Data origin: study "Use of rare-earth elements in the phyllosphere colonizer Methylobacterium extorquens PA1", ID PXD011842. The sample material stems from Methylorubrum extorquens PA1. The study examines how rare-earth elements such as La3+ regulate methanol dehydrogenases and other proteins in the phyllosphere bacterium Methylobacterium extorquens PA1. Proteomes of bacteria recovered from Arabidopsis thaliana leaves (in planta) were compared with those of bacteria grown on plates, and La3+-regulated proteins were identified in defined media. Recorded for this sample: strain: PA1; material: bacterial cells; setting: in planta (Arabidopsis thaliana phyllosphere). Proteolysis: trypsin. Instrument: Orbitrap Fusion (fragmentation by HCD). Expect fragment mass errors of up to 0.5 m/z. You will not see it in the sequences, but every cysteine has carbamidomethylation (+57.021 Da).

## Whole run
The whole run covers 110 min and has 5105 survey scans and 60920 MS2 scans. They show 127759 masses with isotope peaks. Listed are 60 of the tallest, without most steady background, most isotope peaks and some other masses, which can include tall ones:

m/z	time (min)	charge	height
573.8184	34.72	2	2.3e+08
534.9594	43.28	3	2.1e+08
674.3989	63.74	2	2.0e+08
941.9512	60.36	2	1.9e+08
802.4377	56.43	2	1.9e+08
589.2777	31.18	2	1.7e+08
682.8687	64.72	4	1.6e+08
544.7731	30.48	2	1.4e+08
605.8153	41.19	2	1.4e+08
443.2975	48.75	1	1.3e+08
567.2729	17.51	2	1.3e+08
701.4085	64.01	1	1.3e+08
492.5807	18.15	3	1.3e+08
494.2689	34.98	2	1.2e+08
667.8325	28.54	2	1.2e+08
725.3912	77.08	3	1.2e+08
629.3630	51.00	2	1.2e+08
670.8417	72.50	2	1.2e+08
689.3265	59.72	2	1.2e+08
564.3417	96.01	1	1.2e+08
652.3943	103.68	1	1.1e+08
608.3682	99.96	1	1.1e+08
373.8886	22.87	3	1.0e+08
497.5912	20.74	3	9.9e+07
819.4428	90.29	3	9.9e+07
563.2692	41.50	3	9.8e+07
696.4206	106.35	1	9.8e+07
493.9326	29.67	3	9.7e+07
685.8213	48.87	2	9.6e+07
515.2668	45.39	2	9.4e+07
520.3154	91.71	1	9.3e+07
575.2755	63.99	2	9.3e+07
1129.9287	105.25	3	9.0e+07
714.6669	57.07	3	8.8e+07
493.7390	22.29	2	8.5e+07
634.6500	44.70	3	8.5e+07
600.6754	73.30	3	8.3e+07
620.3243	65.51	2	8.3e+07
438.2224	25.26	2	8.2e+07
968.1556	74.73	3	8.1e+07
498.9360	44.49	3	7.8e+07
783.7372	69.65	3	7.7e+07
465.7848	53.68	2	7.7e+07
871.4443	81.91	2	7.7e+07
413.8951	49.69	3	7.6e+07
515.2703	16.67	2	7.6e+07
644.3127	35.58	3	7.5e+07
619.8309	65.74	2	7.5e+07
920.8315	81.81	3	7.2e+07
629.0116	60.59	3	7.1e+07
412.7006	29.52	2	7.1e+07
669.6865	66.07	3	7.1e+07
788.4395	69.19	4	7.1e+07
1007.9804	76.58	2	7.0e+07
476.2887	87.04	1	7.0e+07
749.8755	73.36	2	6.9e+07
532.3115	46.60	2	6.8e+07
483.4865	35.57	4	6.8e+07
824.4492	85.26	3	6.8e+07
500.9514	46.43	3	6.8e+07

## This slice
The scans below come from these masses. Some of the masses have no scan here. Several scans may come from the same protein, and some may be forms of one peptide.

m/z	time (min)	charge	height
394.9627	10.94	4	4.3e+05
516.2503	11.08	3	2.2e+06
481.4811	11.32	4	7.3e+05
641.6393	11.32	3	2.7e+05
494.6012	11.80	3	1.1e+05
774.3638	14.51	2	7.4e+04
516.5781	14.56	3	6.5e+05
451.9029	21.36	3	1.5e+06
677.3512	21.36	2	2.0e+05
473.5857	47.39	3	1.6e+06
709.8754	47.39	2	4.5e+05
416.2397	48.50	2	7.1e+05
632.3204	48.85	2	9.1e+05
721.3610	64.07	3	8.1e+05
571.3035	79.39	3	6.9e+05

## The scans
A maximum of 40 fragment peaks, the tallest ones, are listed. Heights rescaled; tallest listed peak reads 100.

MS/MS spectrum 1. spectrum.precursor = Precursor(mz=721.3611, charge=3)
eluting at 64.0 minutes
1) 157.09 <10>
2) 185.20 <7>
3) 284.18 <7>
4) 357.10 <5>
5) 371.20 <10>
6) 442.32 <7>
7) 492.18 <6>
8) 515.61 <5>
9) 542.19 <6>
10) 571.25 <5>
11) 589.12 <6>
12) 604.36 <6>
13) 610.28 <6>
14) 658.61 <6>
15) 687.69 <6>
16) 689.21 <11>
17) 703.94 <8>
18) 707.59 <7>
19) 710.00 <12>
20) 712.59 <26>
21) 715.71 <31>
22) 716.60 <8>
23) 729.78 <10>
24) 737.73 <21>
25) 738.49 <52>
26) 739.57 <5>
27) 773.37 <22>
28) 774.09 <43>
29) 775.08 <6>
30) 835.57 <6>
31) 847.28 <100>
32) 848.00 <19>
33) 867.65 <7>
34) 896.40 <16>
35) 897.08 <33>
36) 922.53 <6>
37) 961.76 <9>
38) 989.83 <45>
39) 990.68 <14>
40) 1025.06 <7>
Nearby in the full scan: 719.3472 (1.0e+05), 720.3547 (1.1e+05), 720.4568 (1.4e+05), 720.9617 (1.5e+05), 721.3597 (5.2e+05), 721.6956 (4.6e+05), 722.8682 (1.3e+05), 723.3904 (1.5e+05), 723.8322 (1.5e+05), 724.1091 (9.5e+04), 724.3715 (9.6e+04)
Interpreted peaks: 689.21 [y12^2], 737.73 [y13^2], 773.37 [y14^2], 847.28 [y15^2], 896.40 [y16^2], 989.83 [y18^2], 1025.06 [y19^2], 185.20 [b2], 371.20 [b4], 835.57 [b16^2], 604.36 [y5-18], 442.32 [a5], 157.09 [a2 or y1-18], 715.71 [prec-18^3]
Candidates:
* LAGEVFAPLNLSGDREGCTR (good, 90%)
From: 3-methylmercaptopropionyl-CoA dehydrogenase (KEC54_17895, A0AAX3WA21, Methylorubrum extorquens)

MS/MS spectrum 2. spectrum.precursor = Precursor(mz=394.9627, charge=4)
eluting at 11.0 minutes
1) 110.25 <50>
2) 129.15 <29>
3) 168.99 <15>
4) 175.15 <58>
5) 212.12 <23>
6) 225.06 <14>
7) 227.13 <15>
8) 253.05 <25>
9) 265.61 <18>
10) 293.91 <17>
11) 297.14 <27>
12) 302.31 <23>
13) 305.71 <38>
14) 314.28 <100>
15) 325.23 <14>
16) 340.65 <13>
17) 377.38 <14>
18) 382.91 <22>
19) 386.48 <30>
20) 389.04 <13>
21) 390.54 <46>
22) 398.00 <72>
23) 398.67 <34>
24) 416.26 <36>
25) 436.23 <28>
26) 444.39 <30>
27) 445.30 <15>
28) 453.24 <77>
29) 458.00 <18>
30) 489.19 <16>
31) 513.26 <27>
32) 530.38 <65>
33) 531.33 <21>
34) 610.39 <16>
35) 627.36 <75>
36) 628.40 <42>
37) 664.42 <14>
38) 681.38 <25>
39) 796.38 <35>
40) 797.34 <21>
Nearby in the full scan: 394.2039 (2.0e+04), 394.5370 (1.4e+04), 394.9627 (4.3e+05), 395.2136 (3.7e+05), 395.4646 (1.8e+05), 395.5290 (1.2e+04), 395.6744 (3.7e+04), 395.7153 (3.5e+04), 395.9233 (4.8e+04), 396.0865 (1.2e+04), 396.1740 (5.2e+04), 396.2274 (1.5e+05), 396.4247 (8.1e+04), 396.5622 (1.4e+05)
Interpreted peaks: 175.15 [y1], 416.26 [y3], 530.38 [y4], 627.36 [y5], 382.91 [y6^2], 293.91 [y7^3], 513.26 [y4-17], 610.39 [y5-17], 168.99 [b2-17], 297.14 [b3-17], 453.24 [b4-17], 340.65 [b6-18^2], 314.28 [b3 or y5^2], 390.54 [prec-18^4], 110.25 [immonium H], 531.33 [y4 isotope]
Candidates:
* QGQRLDDHPNLKR (firm, 99%)
From: Glutathione S-transferase N-terminal domain-containing protein (KEC54_17340, A0AAX3WDQ3, Methylorubrum extorquens)

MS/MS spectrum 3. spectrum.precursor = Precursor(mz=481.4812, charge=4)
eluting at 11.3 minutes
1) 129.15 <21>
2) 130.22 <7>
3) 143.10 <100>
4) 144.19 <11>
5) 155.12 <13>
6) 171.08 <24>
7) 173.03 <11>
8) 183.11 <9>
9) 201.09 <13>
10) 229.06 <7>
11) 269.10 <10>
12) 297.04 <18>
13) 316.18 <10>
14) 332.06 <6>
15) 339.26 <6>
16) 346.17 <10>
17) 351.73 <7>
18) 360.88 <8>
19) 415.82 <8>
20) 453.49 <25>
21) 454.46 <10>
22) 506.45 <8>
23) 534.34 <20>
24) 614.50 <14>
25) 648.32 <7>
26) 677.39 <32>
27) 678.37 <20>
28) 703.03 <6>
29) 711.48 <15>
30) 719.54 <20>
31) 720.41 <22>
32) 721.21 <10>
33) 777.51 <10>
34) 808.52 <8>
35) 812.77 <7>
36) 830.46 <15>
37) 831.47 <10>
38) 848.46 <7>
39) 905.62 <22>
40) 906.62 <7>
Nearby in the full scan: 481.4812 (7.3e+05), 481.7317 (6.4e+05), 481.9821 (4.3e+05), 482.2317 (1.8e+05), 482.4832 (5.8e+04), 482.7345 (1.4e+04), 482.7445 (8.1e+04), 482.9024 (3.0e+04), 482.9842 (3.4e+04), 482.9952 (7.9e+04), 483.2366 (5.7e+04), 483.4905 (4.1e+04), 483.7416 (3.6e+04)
Interpreted peaks: 346.17 [y3], 677.39 [y6], 808.52 [y7], 905.62 [y8], 453.49 [y8^2], 614.50 [y11^2], 812.77 [y15^2], 171.08 [b2], 129.15 [y1-18], 143.10 [a2], 906.62 [y8 isotope]
Candidates:
* AVEANPNHGQPMSEDAKK (good, 90%)
From: Glutathione S-transferase N-terminal domain-containing protein (KEC54_17340, A0AAX3WDQ3, Methylorubrum extorquens)

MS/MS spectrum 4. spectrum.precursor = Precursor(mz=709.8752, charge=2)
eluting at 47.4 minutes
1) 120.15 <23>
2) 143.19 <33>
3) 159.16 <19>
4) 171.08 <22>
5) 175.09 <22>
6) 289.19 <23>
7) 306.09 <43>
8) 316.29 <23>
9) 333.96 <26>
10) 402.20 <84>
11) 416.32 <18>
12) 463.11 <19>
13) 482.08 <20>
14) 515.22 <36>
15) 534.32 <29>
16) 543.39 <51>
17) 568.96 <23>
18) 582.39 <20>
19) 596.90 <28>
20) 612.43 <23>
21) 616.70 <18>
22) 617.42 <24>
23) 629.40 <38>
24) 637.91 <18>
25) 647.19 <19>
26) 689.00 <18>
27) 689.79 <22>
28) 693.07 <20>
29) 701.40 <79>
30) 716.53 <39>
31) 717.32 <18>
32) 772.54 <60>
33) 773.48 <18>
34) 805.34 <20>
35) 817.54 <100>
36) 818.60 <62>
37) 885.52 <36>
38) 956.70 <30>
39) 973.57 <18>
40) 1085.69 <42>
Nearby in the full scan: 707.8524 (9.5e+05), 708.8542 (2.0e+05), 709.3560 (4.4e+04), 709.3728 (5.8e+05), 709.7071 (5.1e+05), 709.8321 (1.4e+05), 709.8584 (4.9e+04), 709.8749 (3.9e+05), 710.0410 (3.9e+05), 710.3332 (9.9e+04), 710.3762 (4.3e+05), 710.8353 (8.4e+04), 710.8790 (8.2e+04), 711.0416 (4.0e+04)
Interpreted peaks: 416.32 [y4], 772.54 [y7], 885.52 [y8], 956.70 [y9], 1085.69 [y10], 543.39 [y10^2], 463.11 [b3], 534.32 [b4], 647.19 [b5], 316.29 [b2-18], 629.40 [b5-18], 306.09 [a2], 120.15 [immonium F], 773.48 [y7 isotope]
Candidates:
* WFEAIAERPATK (firm, 99%)
From: Glutathione S-transferase N-terminal domain-containing protein (KEC54_17340, A0AAX3WDQ3, Methylorubrum extorquens)

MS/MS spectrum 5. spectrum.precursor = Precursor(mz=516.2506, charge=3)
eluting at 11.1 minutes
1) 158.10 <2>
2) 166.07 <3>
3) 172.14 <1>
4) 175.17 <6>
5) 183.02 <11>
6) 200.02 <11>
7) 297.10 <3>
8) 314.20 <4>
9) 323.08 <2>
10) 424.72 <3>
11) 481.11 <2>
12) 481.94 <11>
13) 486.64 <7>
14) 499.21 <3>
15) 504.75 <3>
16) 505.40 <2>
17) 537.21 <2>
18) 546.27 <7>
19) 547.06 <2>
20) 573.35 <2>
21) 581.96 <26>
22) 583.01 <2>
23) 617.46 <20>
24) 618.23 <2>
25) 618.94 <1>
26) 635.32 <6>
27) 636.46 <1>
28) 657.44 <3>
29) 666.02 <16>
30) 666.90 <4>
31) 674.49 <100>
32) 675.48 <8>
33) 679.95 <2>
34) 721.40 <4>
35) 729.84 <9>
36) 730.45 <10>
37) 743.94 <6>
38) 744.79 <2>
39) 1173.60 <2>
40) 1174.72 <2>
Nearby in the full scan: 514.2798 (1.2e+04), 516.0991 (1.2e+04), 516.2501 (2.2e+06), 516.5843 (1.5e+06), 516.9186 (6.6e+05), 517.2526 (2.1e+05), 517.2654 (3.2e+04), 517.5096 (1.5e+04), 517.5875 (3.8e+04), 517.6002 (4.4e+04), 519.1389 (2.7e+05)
Interpreted peaks: 175.17 [y1], 635.32 [y5], 424.72 [y7^2], 481.94 [y8^2], 546.27 [y9^2], 581.96 [y10^2], 617.46 [y11^2], 674.49 [y12^2], 200.02 [b2], 314.20 [b3], 158.10 [y1-17], 183.02 [b2-17], 297.10 [b3-17], 729.84 [y13-17^2 or y13-18^2], 636.46 [y5 isotope]
Candidates:
* AQNAAENGRPYAER (firm, 99%)
From: ATP synthase gamma chain (atpG, A9W2R2, Methylorubrum extorquens)

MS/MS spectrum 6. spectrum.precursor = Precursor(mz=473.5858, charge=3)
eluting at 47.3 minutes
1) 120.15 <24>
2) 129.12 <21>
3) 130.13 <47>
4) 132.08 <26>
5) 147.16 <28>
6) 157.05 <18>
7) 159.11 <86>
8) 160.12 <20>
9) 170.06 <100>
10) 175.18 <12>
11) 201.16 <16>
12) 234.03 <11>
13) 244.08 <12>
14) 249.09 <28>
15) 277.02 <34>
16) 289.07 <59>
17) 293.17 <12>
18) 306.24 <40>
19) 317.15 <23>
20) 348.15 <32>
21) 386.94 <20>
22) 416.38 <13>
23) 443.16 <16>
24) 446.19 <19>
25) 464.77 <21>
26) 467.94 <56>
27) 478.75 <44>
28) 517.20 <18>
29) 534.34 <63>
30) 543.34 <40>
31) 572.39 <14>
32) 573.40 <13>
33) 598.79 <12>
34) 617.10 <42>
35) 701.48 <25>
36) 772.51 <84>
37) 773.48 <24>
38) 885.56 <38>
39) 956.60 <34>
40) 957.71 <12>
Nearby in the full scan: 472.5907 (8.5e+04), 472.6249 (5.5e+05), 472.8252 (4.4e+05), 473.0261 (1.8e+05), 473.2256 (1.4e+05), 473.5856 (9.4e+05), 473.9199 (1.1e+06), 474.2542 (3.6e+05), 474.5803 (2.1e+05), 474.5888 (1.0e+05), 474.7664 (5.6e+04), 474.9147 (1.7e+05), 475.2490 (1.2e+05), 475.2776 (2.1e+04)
Same neutral mass as scan 4, in a different charge state and at about the same time. Recurring here: scan 4's b4, y4, y7, y8, y9 and y10^2.
Interpreted peaks: 147.16 [y1], 416.38 [y4], 572.39 [y5], 701.48 [y6], 772.51 [y7], 386.94 [y7^2], 885.56 [y8], 443.16 [y8^2], 956.60 [y9], 478.75 [y9^2], 543.34 [y10^2], 617.10 [y11^2], 534.34 [b4], 129.12 [y1-18], 130.13 [y1-17], 306.24 [a2], 467.94 [prec-18^3], 120.15 [immonium F], 159.11 [immonium W], 773.48 [y7 isotope], 957.71 [y9 isotope]
Candidates:
* WFEAIAERPATK (firm, 99%)
From: Glutathione S-transferase N-terminal domain-containing protein (KEC54_17340, A0AAX3WDQ3, Methylorubrum extorquens)

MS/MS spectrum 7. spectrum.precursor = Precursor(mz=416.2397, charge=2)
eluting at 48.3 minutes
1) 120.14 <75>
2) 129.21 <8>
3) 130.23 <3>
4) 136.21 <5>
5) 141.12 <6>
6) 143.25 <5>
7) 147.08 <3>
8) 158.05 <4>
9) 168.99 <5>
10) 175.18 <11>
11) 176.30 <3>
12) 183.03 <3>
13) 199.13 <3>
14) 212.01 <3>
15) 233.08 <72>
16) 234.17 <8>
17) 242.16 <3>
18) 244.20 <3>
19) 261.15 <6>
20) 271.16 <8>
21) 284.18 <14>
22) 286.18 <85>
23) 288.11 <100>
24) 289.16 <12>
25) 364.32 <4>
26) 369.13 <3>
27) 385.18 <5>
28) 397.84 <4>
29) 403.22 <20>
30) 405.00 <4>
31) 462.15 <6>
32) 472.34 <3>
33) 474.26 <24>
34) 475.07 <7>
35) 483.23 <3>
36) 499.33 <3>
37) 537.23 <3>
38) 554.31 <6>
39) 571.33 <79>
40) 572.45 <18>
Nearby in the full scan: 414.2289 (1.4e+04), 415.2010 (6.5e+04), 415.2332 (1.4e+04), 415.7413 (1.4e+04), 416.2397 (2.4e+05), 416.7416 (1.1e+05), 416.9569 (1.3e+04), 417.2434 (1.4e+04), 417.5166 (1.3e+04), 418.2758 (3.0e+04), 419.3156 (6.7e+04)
Interpreted peaks: 175.18 [y1], 288.11 [y2], 403.22 [y3], 474.26 [y4], 571.33 [y5], 286.18 [y5^2], 261.15 [b2], 158.05 [y1-17], 271.16 [y2-17], 385.18 [y3-18], 554.31 [y5-17], 233.08 [a2], 475.07 [y4 isotope], 572.45 [y5 isotope]
Candidates:
* FLPADLR (good, 90%)
From: Glutathione S-transferase N-terminal domain-containing protein (KEC54_17340, A0AAX3WDQ3, Methylorubrum extorquens)

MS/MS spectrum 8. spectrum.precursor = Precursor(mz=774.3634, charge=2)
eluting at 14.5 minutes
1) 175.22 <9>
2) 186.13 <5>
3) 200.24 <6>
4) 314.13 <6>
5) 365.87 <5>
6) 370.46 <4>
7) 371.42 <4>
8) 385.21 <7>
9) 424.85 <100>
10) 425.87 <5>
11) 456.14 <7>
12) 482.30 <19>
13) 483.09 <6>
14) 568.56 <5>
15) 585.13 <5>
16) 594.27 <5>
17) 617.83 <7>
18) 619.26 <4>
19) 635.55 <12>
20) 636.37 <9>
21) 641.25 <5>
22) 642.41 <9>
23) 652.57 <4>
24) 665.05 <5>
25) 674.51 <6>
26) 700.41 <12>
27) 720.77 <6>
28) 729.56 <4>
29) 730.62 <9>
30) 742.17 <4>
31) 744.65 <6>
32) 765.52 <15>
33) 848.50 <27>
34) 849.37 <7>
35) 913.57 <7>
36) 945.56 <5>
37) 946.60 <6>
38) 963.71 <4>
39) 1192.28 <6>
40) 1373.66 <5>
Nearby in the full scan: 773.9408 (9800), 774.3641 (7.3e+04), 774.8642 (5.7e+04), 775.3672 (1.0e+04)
Relative to scan 5, the neutral mass is about 0.98 Da heavier. Recurring here: that scan's b2, b3, y1, y5, y7^2, y8^2 and y11^2.
Interpreted peaks: 175.22 [y1], 635.55 [y5], 848.50 [y7], 424.85 [y7^2], 963.71 [y8], 482.30 [y8^2], 617.83 [y11^2], 200.24 [b2], 314.13 [b3], 385.21 [b4], 456.14 [b5], 700.41 [b7], 913.57 [b9], 1373.66 [b13], 945.56 [y8-18], 946.60 [y8-17], 765.52 [prec-18^2], 849.37 [y7 isotope]
Candidates:
* AQNAAEN[Deamidated]GRPYAER (firm, 99%)
From: ATP synthase gamma chain (atpG, A9W2R2, Methylorubrum extorquens)

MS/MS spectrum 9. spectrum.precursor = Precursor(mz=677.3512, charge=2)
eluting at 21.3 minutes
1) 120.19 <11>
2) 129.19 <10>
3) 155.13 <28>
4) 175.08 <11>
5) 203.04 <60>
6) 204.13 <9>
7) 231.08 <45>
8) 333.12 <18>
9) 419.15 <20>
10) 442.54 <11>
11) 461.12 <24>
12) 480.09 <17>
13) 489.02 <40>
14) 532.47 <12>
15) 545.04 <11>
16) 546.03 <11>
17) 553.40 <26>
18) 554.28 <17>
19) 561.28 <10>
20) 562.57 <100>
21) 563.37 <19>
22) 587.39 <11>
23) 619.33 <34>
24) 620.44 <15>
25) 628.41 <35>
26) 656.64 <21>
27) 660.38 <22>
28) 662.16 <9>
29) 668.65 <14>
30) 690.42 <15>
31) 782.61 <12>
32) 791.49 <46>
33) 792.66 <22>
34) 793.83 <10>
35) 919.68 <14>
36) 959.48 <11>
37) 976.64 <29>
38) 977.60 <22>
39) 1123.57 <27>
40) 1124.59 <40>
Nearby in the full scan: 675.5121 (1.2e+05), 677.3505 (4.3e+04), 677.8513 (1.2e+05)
Interpreted peaks: 175.08 [y1], 619.33 [y5], 690.42 [y6], 791.49 [y7], 919.68 [y8], 976.64 [y9], 489.02 [y9^2], 1123.57 [y10], 562.57 [y10^2], 231.08 [b2], 959.48 [y9-17], 203.04 [a2], 668.65 [prec-18^2], 120.19 [immonium F], 620.44 [y5 isotope], 792.66 [y7 isotope], 977.60 [y9 isotope]
Candidates:
* VMFGQTATNTKR (firm, 99%)
From: Glutathione S-transferase N-terminal domain-containing protein (KEC54_17340, A0AAX3WDQ3, Methylorubrum extorquens)

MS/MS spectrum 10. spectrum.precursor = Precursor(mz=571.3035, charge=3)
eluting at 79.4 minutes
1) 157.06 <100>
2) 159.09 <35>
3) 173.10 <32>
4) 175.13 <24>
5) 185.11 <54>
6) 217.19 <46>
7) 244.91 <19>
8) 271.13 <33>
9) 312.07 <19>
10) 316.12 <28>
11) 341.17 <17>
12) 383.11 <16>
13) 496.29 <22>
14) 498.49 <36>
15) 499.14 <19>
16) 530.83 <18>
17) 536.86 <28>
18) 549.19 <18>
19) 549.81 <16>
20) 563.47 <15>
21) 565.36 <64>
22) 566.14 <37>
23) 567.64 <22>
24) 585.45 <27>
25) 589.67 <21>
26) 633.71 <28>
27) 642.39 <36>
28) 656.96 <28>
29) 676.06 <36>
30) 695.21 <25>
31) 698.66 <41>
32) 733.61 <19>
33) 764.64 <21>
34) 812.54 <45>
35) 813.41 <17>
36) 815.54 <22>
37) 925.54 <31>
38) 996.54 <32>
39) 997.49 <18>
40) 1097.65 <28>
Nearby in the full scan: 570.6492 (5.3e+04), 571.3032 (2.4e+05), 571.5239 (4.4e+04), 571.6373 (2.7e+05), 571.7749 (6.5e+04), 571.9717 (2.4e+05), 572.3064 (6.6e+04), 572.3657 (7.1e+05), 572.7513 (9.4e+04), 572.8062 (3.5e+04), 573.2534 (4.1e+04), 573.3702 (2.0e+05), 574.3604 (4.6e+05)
Interpreted peaks: 175.13 [y1], 312.07 [y2], 383.11 [y3], 496.29 [y4], 812.54 [y7], 925.54 [y8], 996.54 [y9], 1097.65 [y10], 549.19 [y10^2], 642.39 [y11^2], 698.66 [y12^2], 764.64 [y13^2], 185.11 [b2], 316.12 [b3], 157.06 [a2 or y1-18], 565.36 [prec-18^3], 159.09 [immonium W], 813.41 [y7 isotope], 997.49 [y9 isotope]
Candidates:
* ALMLWTALNSDIAHR (firm, 99%)
From: 3-methylmercaptopropionyl-CoA dehydrogenase (KEC54_17895, A0AAX3WA21, Methylorubrum extorquens)

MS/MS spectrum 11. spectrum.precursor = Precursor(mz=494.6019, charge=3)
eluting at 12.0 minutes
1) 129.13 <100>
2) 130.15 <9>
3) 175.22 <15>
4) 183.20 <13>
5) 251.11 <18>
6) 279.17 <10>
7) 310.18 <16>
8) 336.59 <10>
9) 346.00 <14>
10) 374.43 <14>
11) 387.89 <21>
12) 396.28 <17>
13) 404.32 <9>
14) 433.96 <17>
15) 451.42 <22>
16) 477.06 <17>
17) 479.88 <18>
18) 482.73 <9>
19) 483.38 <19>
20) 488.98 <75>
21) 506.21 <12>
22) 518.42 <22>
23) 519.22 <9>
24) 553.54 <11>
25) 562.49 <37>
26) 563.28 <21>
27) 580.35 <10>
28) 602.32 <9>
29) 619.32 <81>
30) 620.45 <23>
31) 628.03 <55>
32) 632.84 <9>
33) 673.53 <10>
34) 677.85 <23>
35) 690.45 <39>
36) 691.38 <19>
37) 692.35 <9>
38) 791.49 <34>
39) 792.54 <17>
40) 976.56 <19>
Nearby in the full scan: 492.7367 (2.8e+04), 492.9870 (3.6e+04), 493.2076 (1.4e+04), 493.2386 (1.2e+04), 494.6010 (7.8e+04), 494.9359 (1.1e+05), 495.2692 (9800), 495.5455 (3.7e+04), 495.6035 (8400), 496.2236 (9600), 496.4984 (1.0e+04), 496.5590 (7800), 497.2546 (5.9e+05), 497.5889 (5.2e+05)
Compared with scan 9, this peptide measures about 128.10 Da heavier. Recurring here: that scan's y1, y5, y6, y7, y9 and y10^2.
Interpreted peaks: 175.22 [y1], 404.32 [y3], 518.42 [y4], 619.32 [y5], 690.45 [y6], 346.00 [y6^2], 791.49 [y7], 396.28 [y7^2], 976.56 [y9], 562.49 [y10^2], 628.03 [y11^2], 677.85 [y12^2], 506.21 [b4], 482.73 [b9^2], 602.32 [y5-17], 451.42 [y8-18^2], 479.88 [y9-18^2], 553.54 [y10-18^2], 519.22 [y4 isotope], 620.45 [y5 isotope]
Candidates:
* KVMFGQTATNTKR (firm, 99%)
From: Glutathione S-transferase N-terminal domain-containing protein (KEC54_17340, A0AAX3WDQ3, Methylorubrum extorquens)

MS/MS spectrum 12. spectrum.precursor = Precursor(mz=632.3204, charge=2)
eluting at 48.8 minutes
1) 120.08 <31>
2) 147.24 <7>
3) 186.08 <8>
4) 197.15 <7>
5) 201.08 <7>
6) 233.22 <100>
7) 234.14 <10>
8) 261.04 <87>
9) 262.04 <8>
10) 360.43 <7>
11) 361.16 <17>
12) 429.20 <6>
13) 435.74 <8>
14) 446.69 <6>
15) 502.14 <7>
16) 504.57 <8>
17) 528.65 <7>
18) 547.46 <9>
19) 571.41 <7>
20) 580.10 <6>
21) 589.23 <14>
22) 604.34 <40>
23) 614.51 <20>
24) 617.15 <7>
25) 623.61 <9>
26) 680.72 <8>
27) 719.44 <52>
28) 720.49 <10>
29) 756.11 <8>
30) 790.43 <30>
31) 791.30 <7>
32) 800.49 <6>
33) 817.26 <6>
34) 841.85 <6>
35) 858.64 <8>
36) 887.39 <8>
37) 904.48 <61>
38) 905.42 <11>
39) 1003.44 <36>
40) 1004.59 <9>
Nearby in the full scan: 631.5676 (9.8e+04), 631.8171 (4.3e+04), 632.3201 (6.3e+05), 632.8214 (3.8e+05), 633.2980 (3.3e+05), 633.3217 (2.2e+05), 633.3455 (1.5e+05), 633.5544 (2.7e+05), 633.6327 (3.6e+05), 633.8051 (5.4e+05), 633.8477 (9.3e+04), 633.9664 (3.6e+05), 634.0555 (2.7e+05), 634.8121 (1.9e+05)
Interpreted peaks: 361.16 [y3], 547.46 [y5], 604.34 [y6], 719.44 [y7], 790.43 [y8], 904.48 [y9], 1003.44 [y10], 261.04 [b2], 887.39 [y9-17], 233.22 [a2], 623.61 [prec-18^2], 720.49 [y7 isotope], 791.30 [y8 isotope], 905.42 [y9 isotope], 1004.59 [y10 isotope]
Candidates:
* FLVNADGSVGER (firm, 99%)
From: 3-methylmercaptopropionyl-CoA dehydrogenase (KEC54_17895, A0AAX3WA21, Methylorubrum extorquens)

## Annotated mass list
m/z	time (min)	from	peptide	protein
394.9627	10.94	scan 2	QGQRLDDHPNLKR	Glutathione S-transferase N-terminal domain-containing protein (A0AAX3WDQ3)
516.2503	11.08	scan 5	AQNAAENGRPYAER	atpG
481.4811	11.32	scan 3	AVEANPNHGQPMSEDAKK	Glutathione S-transferase N-terminal domain-containing protein (A0AAX3WDQ3)
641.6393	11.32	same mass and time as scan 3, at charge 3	AVEANPNHGQPMSEDAKK	Glutathione S-transferase N-terminal domain-containing protein (A0AAX3WDQ3)
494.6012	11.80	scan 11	KVMFGQTATNTKR	Glutathione S-transferase N-terminal domain-containing protein (A0AAX3WDQ3)
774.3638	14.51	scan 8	AQNAAEN[Deamidated]GRPYAER	atpG
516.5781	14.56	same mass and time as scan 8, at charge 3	AQNAAEN[Deamidated]GRPYAER	atpG
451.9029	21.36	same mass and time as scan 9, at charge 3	VMFGQTATNTKR	Glutathione S-transferase N-terminal domain-containing protein (A0AAX3WDQ3)
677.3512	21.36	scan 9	VMFGQTATNTKR	Glutathione S-transferase N-terminal domain-containing protein (A0AAX3WDQ3)
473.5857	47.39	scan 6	WFEAIAERPATK	Glutathione S-transferase N-terminal domain-containing protein (A0AAX3WDQ3)
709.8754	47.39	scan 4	WFEAIAERPATK	Glutathione S-transferase N-terminal domain-containing protein (A0AAX3WDQ3)
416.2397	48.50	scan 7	FLPADLR	Glutathione S-transferase N-terminal domain-containing protein (A0AAX3WDQ3)
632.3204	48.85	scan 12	FLVNADGSVGER	3-methylmercaptopropionyl-CoA dehydrogenase (A0AAX3WA21)
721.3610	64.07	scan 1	LAGEVFAPLNLSGDREGCTR	3-methylmercaptopropionyl-CoA dehydrogenase (A0AAX3WA21)
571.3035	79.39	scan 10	ALMLWTALNSDIAHR	3-methylmercaptopropionyl-CoA dehydrogenase (A0AAX3WA21)

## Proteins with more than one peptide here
- Scans 1, 10 and 12: 3 peptides of 3-methylmercaptopropionyl-CoA dehydrogenase (KEC54_17895, A0AAX3WA21, Methylorubrum extorquens). These scans cover residues 48-67, 235-246 and 362-376 of its 596 residues.
- Scans 2, 3, 4, 6, 7, 9 and 11: 6 peptides of Glutathione S-transferase N-terminal domain-containing protein (KEC54_17340, A0AAX3WDQ3, Methylorubrum extorquens). These scans cover residues 86-92, 176-200 and 206-235 of its 235 residues.